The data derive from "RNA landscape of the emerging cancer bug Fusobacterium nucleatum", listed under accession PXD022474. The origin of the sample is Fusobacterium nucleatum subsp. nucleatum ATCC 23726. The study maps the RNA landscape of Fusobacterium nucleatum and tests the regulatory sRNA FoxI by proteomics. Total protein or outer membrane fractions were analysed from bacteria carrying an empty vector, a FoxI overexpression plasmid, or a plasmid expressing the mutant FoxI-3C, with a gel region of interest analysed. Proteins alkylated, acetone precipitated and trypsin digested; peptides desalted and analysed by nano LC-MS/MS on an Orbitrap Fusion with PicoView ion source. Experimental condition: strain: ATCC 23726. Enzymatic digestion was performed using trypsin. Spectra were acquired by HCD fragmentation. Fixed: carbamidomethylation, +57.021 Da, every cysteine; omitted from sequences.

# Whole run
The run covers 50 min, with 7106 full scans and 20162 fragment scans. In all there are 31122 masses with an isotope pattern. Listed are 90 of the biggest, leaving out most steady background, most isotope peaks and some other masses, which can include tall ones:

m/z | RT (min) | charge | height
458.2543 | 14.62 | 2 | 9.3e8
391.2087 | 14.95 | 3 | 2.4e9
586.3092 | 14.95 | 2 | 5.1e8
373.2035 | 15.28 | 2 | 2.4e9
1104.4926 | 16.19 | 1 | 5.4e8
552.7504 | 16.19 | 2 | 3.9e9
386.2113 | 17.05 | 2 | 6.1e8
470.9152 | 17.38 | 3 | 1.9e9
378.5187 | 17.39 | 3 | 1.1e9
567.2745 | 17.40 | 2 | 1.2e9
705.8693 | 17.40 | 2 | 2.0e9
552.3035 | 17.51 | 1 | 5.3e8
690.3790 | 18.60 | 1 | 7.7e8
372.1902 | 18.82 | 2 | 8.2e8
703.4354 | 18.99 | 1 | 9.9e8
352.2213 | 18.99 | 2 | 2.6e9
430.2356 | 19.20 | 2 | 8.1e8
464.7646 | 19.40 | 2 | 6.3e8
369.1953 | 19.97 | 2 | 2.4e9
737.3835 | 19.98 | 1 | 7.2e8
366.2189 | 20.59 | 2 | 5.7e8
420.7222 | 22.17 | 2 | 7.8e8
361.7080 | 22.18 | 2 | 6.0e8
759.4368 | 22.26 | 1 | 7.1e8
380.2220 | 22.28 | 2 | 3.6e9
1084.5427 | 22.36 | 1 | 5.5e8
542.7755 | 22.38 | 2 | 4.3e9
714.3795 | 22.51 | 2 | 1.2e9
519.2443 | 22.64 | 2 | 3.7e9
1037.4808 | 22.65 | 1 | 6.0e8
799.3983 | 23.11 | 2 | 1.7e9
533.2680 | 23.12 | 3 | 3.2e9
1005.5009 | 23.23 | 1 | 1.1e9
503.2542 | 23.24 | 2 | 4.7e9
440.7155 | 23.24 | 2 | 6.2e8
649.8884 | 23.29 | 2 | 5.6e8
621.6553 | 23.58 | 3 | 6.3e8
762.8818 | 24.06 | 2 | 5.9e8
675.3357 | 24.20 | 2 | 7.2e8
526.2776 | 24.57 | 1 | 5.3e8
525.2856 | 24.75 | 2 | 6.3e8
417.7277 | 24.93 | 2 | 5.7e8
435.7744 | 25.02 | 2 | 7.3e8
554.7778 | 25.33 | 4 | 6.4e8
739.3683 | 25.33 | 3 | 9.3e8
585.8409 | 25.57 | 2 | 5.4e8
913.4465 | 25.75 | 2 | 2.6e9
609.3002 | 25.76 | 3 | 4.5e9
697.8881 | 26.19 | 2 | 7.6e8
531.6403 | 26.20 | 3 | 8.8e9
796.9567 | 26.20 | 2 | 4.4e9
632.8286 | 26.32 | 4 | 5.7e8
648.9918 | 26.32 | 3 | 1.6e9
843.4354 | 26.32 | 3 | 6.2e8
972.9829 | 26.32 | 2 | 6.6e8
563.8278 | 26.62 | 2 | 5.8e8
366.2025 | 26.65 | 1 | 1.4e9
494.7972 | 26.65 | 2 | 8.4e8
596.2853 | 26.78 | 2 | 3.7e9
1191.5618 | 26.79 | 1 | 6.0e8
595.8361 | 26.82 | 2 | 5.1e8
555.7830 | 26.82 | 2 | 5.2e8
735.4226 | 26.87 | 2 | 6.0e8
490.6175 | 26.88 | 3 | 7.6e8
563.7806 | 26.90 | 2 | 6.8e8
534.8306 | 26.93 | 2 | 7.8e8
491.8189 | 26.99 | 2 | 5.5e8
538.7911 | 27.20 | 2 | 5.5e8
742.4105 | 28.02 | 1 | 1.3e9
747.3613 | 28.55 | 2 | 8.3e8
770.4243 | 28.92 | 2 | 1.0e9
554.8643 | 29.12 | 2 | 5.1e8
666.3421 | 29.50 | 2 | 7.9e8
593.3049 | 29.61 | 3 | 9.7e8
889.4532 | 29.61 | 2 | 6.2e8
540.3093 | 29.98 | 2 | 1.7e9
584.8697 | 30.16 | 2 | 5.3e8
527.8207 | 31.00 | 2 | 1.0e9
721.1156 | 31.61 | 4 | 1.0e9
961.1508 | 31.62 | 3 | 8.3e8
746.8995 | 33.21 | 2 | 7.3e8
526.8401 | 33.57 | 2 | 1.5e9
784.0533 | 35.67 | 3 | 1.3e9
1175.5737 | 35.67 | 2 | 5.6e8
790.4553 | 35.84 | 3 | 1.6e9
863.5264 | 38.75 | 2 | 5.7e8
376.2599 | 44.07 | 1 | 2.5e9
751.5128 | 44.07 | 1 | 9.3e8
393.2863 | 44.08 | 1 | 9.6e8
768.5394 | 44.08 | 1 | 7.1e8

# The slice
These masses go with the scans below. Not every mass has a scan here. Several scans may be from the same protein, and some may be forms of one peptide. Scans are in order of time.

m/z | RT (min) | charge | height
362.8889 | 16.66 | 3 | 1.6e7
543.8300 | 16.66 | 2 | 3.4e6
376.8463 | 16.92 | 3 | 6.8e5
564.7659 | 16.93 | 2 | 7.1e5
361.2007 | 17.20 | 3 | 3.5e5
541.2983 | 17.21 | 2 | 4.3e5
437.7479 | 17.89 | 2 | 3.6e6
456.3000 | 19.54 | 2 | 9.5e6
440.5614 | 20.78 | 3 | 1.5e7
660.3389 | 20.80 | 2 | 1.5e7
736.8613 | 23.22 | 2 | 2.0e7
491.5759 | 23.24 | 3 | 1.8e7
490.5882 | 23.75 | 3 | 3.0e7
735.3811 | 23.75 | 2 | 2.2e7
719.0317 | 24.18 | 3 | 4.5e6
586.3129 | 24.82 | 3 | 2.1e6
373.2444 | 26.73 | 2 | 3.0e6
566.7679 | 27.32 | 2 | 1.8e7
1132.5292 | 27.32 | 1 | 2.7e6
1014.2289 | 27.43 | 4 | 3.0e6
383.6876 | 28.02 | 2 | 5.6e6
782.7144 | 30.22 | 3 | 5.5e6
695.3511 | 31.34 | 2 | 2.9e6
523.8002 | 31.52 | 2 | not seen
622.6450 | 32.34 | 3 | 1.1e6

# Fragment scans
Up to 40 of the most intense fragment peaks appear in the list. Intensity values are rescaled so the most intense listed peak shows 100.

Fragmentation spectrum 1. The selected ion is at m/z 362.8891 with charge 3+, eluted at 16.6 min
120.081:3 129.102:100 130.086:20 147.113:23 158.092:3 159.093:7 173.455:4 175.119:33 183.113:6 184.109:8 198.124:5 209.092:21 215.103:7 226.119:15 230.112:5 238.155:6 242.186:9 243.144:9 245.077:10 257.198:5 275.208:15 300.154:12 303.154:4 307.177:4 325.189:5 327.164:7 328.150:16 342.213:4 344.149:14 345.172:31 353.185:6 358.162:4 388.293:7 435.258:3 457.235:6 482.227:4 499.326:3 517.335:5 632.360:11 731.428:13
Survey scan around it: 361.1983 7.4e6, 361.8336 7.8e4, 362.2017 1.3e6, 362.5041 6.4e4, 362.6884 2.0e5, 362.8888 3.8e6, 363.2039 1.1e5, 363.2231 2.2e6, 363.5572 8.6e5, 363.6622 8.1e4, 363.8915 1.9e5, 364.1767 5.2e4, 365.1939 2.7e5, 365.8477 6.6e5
Match: LNKVDELKK
Confidence: very strong
Not ruled out: nothing close
Peak assignments: y1-H2O = 129.102; y1 = 147.113; y1-NH3 = 130.086; y2 = 275.208; y6 = 731.428; y5 = 632.360; y3 = 388.293; y4 = 517.335; y2-H2O = 257.198; internal NKV = 342.213; internal DEL = 358.162; y4-H2O = 499.326

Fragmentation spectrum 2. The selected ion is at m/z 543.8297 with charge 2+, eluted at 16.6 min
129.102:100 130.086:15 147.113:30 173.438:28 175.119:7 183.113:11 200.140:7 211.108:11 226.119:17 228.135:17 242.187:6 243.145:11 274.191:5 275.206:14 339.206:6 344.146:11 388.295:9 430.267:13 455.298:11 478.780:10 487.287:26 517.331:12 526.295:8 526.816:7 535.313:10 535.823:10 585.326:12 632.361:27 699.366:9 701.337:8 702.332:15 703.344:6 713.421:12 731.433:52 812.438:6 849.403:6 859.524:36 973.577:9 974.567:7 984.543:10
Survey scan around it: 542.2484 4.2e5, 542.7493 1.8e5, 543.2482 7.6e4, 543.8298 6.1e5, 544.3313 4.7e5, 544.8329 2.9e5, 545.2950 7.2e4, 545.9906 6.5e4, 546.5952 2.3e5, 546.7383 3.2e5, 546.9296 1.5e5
The same neutral mass as scan 1, at another charge and at about the same time. Shared peaks include scan 1's y1, y2, y3, y4, y5 and y6.
Match: LNKVDELKK
Confidence: very strong
Not ruled out: nothing close
Peak assignments: y1-H2O = 129.102; y6 = 731.433; y7 = 859.524; y1 = 147.113; y5 = 632.361; y8^2 = 487.287; b2 = 228.135; y1-NH3 = 130.086; y2 = 275.206; y7^2 = 430.267; y4 = 517.331; y6-H2O = 713.421; internal NK = 243.145; internal VDE = 344.146; b2-NH3 = 211.108; b4 = 455.298; parent-NH3^2 = 535.313; y8-NH3^2 = 478.780; b6 = 699.366; y3 = 388.295; y8 = 973.577; a2 = 200.140; internal LK = 242.187; b3-NH3 = 339.206; b7 = 812.438

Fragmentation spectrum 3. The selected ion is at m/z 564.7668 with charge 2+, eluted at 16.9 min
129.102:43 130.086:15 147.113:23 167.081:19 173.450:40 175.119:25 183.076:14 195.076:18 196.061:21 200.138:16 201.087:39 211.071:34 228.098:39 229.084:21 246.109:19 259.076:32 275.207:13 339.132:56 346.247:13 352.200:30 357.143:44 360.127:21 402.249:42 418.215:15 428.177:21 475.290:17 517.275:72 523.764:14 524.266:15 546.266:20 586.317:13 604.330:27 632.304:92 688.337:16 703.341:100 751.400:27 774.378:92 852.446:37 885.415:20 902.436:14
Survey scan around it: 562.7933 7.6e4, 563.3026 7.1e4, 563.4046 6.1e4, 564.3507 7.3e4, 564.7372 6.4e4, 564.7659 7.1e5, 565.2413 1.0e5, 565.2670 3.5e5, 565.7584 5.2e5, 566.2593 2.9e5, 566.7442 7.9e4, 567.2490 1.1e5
Match: EM[+15.9949]TFEEAKK
Confidence: very strong
Not ruled out: nothing close
Peak assignments: y1-H2O = 129.102; y7 = 852.446; b2-H2O = 259.076; y6 = 751.400; y5 = 604.330; y1 = 147.113; b3-H2O = 360.127; y4 = 475.290; y7-NH3^2 = 418.215; y1-NH3 = 130.086; y2 = 275.207; y3 = 346.247; y5-H2O = 586.317

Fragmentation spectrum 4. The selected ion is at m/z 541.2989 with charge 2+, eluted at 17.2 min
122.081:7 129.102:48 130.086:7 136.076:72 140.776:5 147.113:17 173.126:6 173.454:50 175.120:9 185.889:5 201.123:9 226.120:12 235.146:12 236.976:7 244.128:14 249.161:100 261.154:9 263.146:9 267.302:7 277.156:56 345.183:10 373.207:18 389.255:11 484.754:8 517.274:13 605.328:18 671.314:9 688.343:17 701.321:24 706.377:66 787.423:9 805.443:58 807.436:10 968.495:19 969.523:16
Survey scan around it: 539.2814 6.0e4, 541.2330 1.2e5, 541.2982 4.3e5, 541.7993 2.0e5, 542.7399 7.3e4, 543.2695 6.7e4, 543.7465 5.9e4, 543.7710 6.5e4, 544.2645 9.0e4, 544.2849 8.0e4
Match: IYVTTDKNK
Confidence: very strong
Not ruled out: nothing close
Peak assignments: a2 = 249.161; Y immonium = 136.076; y6 = 706.377; y7 = 805.443; b2 = 277.156; y1-H2O = 129.102; y8 = 968.495; y5 = 605.328; y1 = 147.113; y2-NH3 = 244.128; y3 = 389.255; y6-NH3^2 = 345.183; internal VT = 201.123; y7-H2O = 787.423; y2 = 261.154; y8^2 = 484.754; y1-NH3 = 130.086

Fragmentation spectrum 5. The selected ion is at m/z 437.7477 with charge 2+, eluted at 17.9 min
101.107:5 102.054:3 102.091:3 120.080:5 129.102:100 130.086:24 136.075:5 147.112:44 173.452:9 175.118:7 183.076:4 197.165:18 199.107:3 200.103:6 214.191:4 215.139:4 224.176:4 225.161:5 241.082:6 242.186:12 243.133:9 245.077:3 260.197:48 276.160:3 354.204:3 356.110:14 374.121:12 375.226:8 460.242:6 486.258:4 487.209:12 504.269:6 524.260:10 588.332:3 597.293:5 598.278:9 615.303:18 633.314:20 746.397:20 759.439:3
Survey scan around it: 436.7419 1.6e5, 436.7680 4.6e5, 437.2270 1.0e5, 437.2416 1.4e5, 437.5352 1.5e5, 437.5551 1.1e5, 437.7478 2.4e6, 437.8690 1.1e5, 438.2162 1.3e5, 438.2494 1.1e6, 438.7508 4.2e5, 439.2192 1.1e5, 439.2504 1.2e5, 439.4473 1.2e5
Match: KIEEDLK
Confidence: strong
Not ruled out: nothing close
Peak assignments: y1-H2O = 129.102; y2 = 260.197; y1 = 147.112; y1-NH3 = 130.086; y5 = 633.314; y6 = 746.397; b5 = 615.303; internal EED-H2O = 356.110; internal IEED = 487.209; internal EED = 374.121; b2 = 242.186; internal IE = 243.133; b5-NH3 = 598.278; y3 = 375.226; y4 = 504.269; b2-NH3 = 225.161; a1 = 101.107; b5-H2O = 597.293; a2 = 214.191; b2-H2O = 224.176; y4-H2O = 486.258; internal IE-CO = 215.139; E immonium = 102.054; internal ED = 245.077; b3-NH3 = 354.204

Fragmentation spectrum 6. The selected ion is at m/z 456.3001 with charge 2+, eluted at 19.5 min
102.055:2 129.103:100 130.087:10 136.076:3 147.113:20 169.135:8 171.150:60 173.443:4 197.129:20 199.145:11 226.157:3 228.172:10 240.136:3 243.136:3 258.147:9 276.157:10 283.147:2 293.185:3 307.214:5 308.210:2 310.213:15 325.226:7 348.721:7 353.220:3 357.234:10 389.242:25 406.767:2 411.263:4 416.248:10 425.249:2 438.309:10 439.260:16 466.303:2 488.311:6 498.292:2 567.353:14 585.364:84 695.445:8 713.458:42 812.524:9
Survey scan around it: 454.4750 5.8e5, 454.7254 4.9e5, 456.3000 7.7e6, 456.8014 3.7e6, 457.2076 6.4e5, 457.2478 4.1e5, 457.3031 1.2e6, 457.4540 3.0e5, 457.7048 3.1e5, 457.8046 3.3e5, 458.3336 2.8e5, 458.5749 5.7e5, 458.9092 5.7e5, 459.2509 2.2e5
Match: VVKPVLEK
Confidence: very strong
Not ruled out: nothing close
Peak assignments: y1-H2O = 129.103; y5 = 585.364; a2 = 171.150; y6 = 713.458; y3 = 389.242; y1 = 147.113; internal PV = 197.129; internal PVLE = 439.260; b3-NH3 = 310.213; y5-H2O = 567.353; b2 = 199.145; y6^2 = 357.234; y2 = 276.157; internal KPVL = 438.309; y1-NH3 = 130.087; internal VK = 228.172; y7 = 812.524; y2-H2O = 258.147; internal PV-CO = 169.135; y6-H2O = 695.445; y6-NH3^2 = 348.721; internal VKP = 325.226; y4 = 488.311; internal LE = 243.136; y5^2 = 293.185; internal KP = 226.157; y7^2 = 406.767; E immonium = 102.055

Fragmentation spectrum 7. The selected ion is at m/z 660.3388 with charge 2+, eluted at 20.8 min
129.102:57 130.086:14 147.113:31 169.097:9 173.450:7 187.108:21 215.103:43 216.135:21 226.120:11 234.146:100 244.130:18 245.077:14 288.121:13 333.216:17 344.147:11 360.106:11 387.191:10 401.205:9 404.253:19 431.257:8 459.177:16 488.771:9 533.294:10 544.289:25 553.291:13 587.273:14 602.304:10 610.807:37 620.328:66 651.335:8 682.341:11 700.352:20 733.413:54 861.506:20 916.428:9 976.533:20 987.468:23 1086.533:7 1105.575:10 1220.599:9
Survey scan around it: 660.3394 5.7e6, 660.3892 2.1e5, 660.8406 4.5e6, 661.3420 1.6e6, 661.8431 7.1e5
Match: VDEDKISEAVSK
Confidence: very strong
Not ruled out: nothing close
Peak assignments: y2 = 234.146; y6 = 620.328; y1-H2O = 129.102; y7 = 733.413; b2 = 215.103; y11^2 = 610.807; y1 = 147.113; y10-H2O^2 = 544.289; b9 = 987.468; a2 = 187.108; y2-H2O = 216.135; b6 = 700.352; y9 = 976.533; y8 = 861.506; y4 = 404.253; internal DK = 244.130; y3 = 333.216; b4 = 459.177; y1-NH3 = 130.086; internal DE = 245.077; b5 = 587.273; y10^2 = 553.291; internal SEA = 288.121; internal DED = 360.106; b3 = 344.147; b6-H2O = 682.341; y10 = 1105.575; internal SEAV = 387.191; y5 = 533.294; y9^2 = 488.771; y11 = 1220.599; internal ISEA = 401.205; b8 = 916.428; y8^2 = 431.257; parent-H2O^2 = 651.335; b10 = 1086.533

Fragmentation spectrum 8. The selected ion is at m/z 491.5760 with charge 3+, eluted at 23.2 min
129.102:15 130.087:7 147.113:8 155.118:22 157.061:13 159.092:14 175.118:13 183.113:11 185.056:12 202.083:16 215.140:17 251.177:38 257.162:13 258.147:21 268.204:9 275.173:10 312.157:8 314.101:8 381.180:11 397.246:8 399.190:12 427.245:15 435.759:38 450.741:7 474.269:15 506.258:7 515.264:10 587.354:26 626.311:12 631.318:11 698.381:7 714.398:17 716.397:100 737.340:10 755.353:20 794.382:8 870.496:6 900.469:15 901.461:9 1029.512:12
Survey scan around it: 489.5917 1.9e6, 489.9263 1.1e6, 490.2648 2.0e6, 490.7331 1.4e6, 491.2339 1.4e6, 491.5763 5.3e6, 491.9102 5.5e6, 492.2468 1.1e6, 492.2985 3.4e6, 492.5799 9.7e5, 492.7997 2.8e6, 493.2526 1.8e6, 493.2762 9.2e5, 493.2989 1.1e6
Match: SNEIEWARPDQK
Confidence: very strong
Not ruled out: nothing close
Peak assignments: y2-NH3 = 258.147; y6 = 714.398; b2 = 202.083; y1-H2O = 129.102; y7 = 900.469; W immonium = 159.092; y2-H2O = 257.162; y8 = 1029.512; b2-NH3 = 185.056; y8^2 = 515.264; y2 = 275.173; b3-NH3 = 314.101; y1 = 147.113; y8-H2O^2 = 506.258; y1-NH3 = 130.087; y7^2 = 450.741

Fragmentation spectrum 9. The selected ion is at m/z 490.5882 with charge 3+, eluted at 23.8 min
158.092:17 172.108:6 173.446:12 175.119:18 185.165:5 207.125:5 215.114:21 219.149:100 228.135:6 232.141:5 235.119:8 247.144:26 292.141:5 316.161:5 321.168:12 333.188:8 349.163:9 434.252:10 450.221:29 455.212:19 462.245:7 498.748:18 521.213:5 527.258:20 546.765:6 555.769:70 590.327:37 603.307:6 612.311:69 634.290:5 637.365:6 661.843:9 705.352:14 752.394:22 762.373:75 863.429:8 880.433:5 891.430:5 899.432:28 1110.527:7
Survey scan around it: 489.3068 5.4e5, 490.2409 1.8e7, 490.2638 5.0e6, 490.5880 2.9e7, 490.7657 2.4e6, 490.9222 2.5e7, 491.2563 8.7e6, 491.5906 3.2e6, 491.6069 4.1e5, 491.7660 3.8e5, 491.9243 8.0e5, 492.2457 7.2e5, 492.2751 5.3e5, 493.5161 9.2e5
Match: FVIGGPHGDTGVTGR
Confidence: very strong
Not ruled out: nothing close
Peak assignments: a2 = 219.149; y8 = 762.373; y12^2 = 555.769; y13^2 = 612.311; y6 = 590.327; y9^2 = 450.221; y9 = 899.432; b2 = 247.144; y2-NH3 = 215.114; y11^2 = 527.258; y1 = 175.119; y10^2 = 498.748; y1-NH3 = 158.092; y7 = 705.352; internal GGPH = 349.163; y14^2 = 661.843; y3 = 333.188; internal PH = 235.119; y12 = 1110.527; y13-H2O^2 = 603.307; internal IGG = 228.135; y12-H2O^2 = 546.765; y3-NH3 = 316.161; internal PH-CO = 207.125; internal GPH = 292.141; b9 = 880.433; y2 = 232.141

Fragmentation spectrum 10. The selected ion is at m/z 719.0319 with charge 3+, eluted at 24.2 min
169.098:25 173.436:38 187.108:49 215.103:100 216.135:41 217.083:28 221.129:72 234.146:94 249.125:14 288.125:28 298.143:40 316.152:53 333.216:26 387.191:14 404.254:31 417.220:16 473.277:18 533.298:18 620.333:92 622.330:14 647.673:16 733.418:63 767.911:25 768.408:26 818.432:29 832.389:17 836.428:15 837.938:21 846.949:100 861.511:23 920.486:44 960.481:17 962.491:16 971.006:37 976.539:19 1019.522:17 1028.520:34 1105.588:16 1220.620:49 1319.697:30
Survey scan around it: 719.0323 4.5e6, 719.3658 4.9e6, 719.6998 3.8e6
Against scan 7, the neutral mass is about 835.41 Da heavier. The peaks in common include scan 7's y4, y5, y6, y7, y8, y9, y10 and y11. Shifted by that mass, divided by the ion's charge: scan 7's y10^2 to 971.006 (y18^2 here), y11^2 to 1028.520 (y19^2 here).
Match: VDTFGTSKVDEDKISEAVSK
Confidence: very strong
Not ruled out: nothing close
Peak assignments: b2 = 215.103; y16^2 = 846.949; y2 = 234.146; y6 = 620.333; internal TF-CO = 221.129; y7 = 733.418; b3 = 316.152; y11 = 1220.620; a2 = 187.108; y17^2 = 920.486; y2-H2O = 216.135; b3-H2O = 298.143; y18^2 = 971.006; y19^2 = 1028.520; y4 = 404.254; y12 = 1319.697; y15^2 = 818.432; internal DT = 217.083; y14^2 isotope = 768.408; y3 = 333.216; y14^2 = 767.911; y8 = 861.511; y16-H2O^2 = 837.938; y9 = 976.539; y5 = 533.298; y19-H2O^2 = 1019.522; y10 = 1105.588; y18-NH3^2 = 962.491; y18^3 = 647.673; b8 = 836.428; internal TF = 249.125; internal SEAV = 387.191

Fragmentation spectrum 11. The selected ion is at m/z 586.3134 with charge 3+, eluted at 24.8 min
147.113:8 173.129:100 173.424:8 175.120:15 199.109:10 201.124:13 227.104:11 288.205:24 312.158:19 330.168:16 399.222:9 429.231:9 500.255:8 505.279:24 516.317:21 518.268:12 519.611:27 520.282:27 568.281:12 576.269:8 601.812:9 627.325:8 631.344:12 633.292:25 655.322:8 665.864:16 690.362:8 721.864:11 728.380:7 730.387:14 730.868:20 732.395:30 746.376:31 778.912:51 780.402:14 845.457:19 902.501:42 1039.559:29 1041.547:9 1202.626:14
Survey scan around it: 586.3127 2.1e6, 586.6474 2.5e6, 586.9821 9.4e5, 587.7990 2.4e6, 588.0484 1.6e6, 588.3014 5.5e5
Match: SLPEKYHGLTDVEIR
Confidence: very strong
Not ruled out: nothing close
Peak assignments: a2 = 173.129; y13^2 = 778.912; y8 = 902.501; y6 = 732.395; y9 = 1039.559; y13^3 = 519.611; y9^2 = 520.282; y2 = 288.205; y4 = 516.317; internal LTD-H2O = 312.158; y11^2 = 665.864; internal LTD = 330.168; y1 = 175.120; y10 = 1202.626; y12^2 = 730.387; b2 = 201.124; y5 = 631.344; internal PE = 227.104; y12-NH3^2 = 721.864; internal PE-CO = 199.109; y10^2 = 601.812; internal PEKYH = 655.322

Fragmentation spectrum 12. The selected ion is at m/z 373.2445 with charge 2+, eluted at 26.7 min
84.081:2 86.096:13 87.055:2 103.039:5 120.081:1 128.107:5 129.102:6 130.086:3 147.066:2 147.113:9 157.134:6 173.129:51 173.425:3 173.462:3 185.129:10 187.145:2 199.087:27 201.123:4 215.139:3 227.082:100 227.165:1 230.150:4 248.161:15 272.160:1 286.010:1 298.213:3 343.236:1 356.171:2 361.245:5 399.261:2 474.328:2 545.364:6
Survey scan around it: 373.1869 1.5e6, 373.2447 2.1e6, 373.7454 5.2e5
Match: SIALLTK
Confidence: very strong
Not ruled out: nothing close
Peak assignments: a2 = 173.129; y2 = 248.161; L/I immonium = 86.096; y1 = 147.113; y1-H2O = 129.102; y5 = 545.364; y3 = 361.245; b2 = 201.123; y2-H2O = 230.150; y1-NH3 = 130.086; internal IAL = 298.213; K-NH3 immonium = 84.081; internal ALLT = 399.261; y4 = 474.328; y3-H2O = 343.236; b3 = 272.160

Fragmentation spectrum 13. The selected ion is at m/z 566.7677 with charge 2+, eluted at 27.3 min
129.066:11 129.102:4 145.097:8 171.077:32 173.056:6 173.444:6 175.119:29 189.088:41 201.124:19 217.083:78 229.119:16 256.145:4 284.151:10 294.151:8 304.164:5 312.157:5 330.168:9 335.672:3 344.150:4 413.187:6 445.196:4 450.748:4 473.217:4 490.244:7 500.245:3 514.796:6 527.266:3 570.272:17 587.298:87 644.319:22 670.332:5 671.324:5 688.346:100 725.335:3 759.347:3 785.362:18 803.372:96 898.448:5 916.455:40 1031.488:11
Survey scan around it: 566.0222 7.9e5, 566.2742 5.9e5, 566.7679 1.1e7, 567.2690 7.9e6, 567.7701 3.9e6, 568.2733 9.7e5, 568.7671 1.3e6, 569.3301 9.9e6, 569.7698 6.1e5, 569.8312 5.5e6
Match: TDIDTPWER
Confidence: very strong
Not ruled out: nothing close
Peak assignments: y5 = 688.346; y6 = 803.372; y4 = 587.298; b2 = 217.083; a2 = 189.088; y7 = 916.455; y1 = 175.119; internal DI-CO = 201.124; y6-H2O = 785.362; y4-NH3 = 570.272; internal DI = 229.119; y8 = 1031.488; b3 = 330.168; y4^2 = 294.151; y3 = 490.244; internal PWE = 413.187; y2 = 304.164; y7-H2O = 898.448; y5-H2O = 670.332; y5-NH3 = 671.324; b3-H2O = 312.157; b4 = 445.196; y3-NH3 = 473.217; internal DID = 344.150; y5-H2O^2 = 335.672

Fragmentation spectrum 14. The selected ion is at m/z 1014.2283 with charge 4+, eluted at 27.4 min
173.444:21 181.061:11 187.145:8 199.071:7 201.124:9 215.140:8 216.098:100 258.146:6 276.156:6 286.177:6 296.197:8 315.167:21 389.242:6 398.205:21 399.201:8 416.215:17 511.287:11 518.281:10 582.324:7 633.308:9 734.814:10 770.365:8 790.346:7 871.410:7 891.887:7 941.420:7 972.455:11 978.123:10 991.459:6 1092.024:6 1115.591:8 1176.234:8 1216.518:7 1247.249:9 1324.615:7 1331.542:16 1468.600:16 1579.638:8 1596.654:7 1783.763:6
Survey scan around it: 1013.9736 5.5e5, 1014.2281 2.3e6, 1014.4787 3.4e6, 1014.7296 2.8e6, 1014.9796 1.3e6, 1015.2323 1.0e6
Match: SQVTLAYDEN[+0.9840]GKVDHVDSIVVSVQHDEDTTHDEIEK picked at isotope +1
Confidence: strong
Not ruled out: nothing close
Peak assignments: b2 = 216.098; b4-H2O = 398.205; b3 = 315.167; b4 = 416.215; y11 = 1331.542; y12 = 1468.600; y8 = 972.455; b5-H2O = 511.287; y12^2 = 734.814; y4 = 518.281; internal VT = 201.124; y5 = 633.308; internal TL = 215.140; y6 = 770.365; internal TL-CO = 187.145; y13-NH3 = 1579.638; y15^2 = 891.887; y10 = 1216.518; y16^2 = 941.420; y7 = 871.410; y13 = 1596.654; b2-NH3 = 199.071; b6-H2O = 582.324; internal TLA = 286.177; y2 = 276.156; y3 = 389.242; y2-H2O = 258.146

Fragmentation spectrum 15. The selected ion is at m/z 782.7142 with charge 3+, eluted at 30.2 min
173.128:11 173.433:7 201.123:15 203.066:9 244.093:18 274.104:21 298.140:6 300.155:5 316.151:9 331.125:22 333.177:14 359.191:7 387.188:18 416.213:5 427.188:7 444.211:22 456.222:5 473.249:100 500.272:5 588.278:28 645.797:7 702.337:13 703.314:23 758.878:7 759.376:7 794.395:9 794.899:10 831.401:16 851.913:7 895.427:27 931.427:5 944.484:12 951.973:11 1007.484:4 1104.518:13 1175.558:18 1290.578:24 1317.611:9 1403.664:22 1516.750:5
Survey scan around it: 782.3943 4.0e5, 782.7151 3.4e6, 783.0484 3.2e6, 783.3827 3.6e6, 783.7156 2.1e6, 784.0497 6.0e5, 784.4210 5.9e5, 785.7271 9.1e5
Match: ISDQISDAILDACLKDDPNSR
Confidence: very strong
Not ruled out: nothing close
Peak assignments: y4 = 473.249; y5 = 588.278; y16^2 = 895.427; y11 = 1290.578; y6 = 703.314; b4 = 444.211; y12 = 1403.664; internal SDQ = 331.125; internal SDA = 274.104; internal DQ = 244.093; y10 = 1175.558; internal ISDA = 387.188; y7 = 831.401; b2 = 201.123; y9 = 1104.518; y12^2 = 702.337; y8 = 944.484; y17^2 = 951.973; a2 = 173.128; y14^2 isotope = 794.899; internal SD = 203.066; b3 = 316.151; y14^2 = 794.395; y15^2 = 851.913; y13^2 isotope = 759.376; y11^2 = 645.797; y13^2 = 758.878; b4-NH3 = 427.188; b3-H2O = 298.140; a4 = 416.213; internal DAI = 300.155; y13 = 1516.750; y4-NH3 = 456.222; y18-NH3^2 = 1007.484

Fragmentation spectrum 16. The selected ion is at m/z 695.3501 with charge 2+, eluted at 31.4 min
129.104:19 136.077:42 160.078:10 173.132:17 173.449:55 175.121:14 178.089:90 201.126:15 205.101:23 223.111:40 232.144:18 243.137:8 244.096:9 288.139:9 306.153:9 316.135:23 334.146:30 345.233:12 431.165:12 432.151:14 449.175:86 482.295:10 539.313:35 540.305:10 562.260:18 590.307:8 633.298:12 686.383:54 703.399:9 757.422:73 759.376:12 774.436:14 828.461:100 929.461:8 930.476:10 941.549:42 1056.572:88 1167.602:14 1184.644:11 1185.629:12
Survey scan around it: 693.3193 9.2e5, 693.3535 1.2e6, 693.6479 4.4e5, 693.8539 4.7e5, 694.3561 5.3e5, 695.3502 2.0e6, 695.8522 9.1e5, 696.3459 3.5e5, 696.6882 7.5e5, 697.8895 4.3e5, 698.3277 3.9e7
Match: [+42.0106]-YQDLAAFGHIGR
Confidence: strong
Not ruled out: nothing close
Peak assignments: y8 = 828.461; a1 = 178.089; y10 = 1056.572; b3 = 449.175; y7 = 757.422; y6 = 686.383; y9 = 941.549; Y immonium = 136.077; y5 = 539.313; b2 = 334.146; internal FG = 205.101; b2-H2O = 316.135; b4 = 562.260; y2 = 232.144; y1 = 175.121; y11-NH3 = 1167.602; b3-NH3 = 432.151; b5 = 633.298; y3 = 345.233; b3-H2O = 431.165; y11 = 1184.644; y4 = 482.295; a2 = 306.153; internal QD = 244.096

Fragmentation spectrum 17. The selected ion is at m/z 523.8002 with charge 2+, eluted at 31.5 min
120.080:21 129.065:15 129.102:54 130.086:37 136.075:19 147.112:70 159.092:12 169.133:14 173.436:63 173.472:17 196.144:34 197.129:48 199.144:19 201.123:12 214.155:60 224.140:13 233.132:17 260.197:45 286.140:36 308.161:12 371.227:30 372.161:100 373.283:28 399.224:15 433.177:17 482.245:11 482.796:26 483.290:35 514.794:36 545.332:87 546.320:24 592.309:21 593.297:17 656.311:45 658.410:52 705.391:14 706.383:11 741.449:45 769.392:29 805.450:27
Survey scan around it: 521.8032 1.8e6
Match: QIM[+15.9949]IGDILK
Confidence: very strong
Not ruled out: nothing close
Peak assignments: b3-NH3 = 372.161; y5 = 545.332; y1 = 147.112; a2 = 214.155; y1-H2O = 129.102; y6 = 658.410; b6-H2O = 656.311; y7-CH4SO = 741.449; y2 = 260.197; y1-NH3 = 130.086; internal IGD = 286.140; parent-H2O^2 = 514.794; b7-H2O = 769.392; y3 = 373.283; y7 = 805.450; internal M[+15.9949]IGD = 433.177; internal IGDI = 399.224; b2-H2O = 224.140

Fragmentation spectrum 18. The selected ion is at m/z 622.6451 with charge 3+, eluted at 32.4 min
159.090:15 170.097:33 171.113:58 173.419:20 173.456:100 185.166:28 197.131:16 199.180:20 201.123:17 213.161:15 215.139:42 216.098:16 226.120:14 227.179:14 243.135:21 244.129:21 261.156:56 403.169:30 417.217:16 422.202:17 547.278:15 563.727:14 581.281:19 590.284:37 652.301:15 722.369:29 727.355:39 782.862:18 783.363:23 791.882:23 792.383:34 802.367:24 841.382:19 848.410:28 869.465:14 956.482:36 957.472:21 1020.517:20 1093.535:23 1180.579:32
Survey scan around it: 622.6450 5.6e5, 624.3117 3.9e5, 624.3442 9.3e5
Match: AVIECLSHSFFNSLNK
Confidence: very strong
Not ruled out: nothing close
Peak assignments: b2 = 171.113; y2 = 261.156; y12^2 = 727.355; y8 = 956.482; y13^2 isotope = 792.383; y10 = 1180.579; y6 = 722.369; y14^2 = 848.410; y13-NH3^2 = 783.363; y13^2 = 791.882; y9 = 1093.535; y2-NH3 = 244.129; y13-H2O^2 = 782.862; y9^2 = 547.278; y7 = 869.465

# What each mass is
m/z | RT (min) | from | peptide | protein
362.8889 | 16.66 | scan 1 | LNKVDELKK | metK
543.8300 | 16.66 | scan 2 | LNKVDELKK | metK
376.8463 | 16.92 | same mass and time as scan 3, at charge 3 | EM[+15.9949]TFEEAKK | lysS
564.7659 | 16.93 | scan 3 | EM[+15.9949]TFEEAKK | lysS
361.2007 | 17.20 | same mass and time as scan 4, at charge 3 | IYVTTDKNK | pgi
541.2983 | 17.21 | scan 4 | IYVTTDKNK | pgi
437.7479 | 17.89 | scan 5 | KIEEDLK | -
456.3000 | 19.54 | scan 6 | VVKPVLEK | metK
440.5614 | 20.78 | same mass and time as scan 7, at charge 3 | VDEDKISEAVSK | metK
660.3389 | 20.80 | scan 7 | VDEDKISEAVSK | metK
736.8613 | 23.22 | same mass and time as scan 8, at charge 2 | SNEIEWARPDQK | metK
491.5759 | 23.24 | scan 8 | SNEIEWARPDQK | metK
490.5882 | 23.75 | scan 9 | FVIGGPHGDTGVTGR | metK
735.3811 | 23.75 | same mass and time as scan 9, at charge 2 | FVIGGPHGDTGVTGR | metK
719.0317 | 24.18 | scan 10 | VDTFGTSKVDEDKISEAVSK | metK
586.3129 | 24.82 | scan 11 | SLPEKYHGLTDVEIR | lysS
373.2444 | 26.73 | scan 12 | SIALLTK | lysS
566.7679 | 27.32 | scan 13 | TDIDTPWER | metK
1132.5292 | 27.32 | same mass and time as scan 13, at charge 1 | TDIDTPWER | metK
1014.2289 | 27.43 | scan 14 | SQVTLAYDEN[+0.9840]GKVDHVDSIVVSVQHDEDTTHDEIEK picked at isotope +1 | metK
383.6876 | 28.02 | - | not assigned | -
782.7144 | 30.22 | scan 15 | ISDQISDAILDACLKDDPNSR | metK
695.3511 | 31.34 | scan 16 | [+42.0106]-YQDLAAFGHIGR | metK
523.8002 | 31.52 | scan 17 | QIM[+15.9949]IGDILK | lysS
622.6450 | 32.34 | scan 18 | AVIECLSHSFFNSLNK | pgi

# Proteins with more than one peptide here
- Scans 1, 2, 6, 7, 8, 9, 10, 13, 14, 15 and 16: 10 peptides of S-adenosylmethionine synthase (metK, Q8RGE5). These scans cover residues 20-40, 149-196, 202-209, 227-241, 309-328 and 350-379 of its 383 residues.
- Scans 3, 11, 12 and 17: 4 peptides of Lysine--tRNA ligase (lysS, Q8RG52). These scans cover residues 39-47, 130-136, 140-154 and 331-339 of its 493 residues.
- Scans 4 and 18: 2 peptides of Glucose-6-phosphate isomerase (pgi, Q8RHH5). These scans cover residues 90-105 and 174-182 of its 448 residues.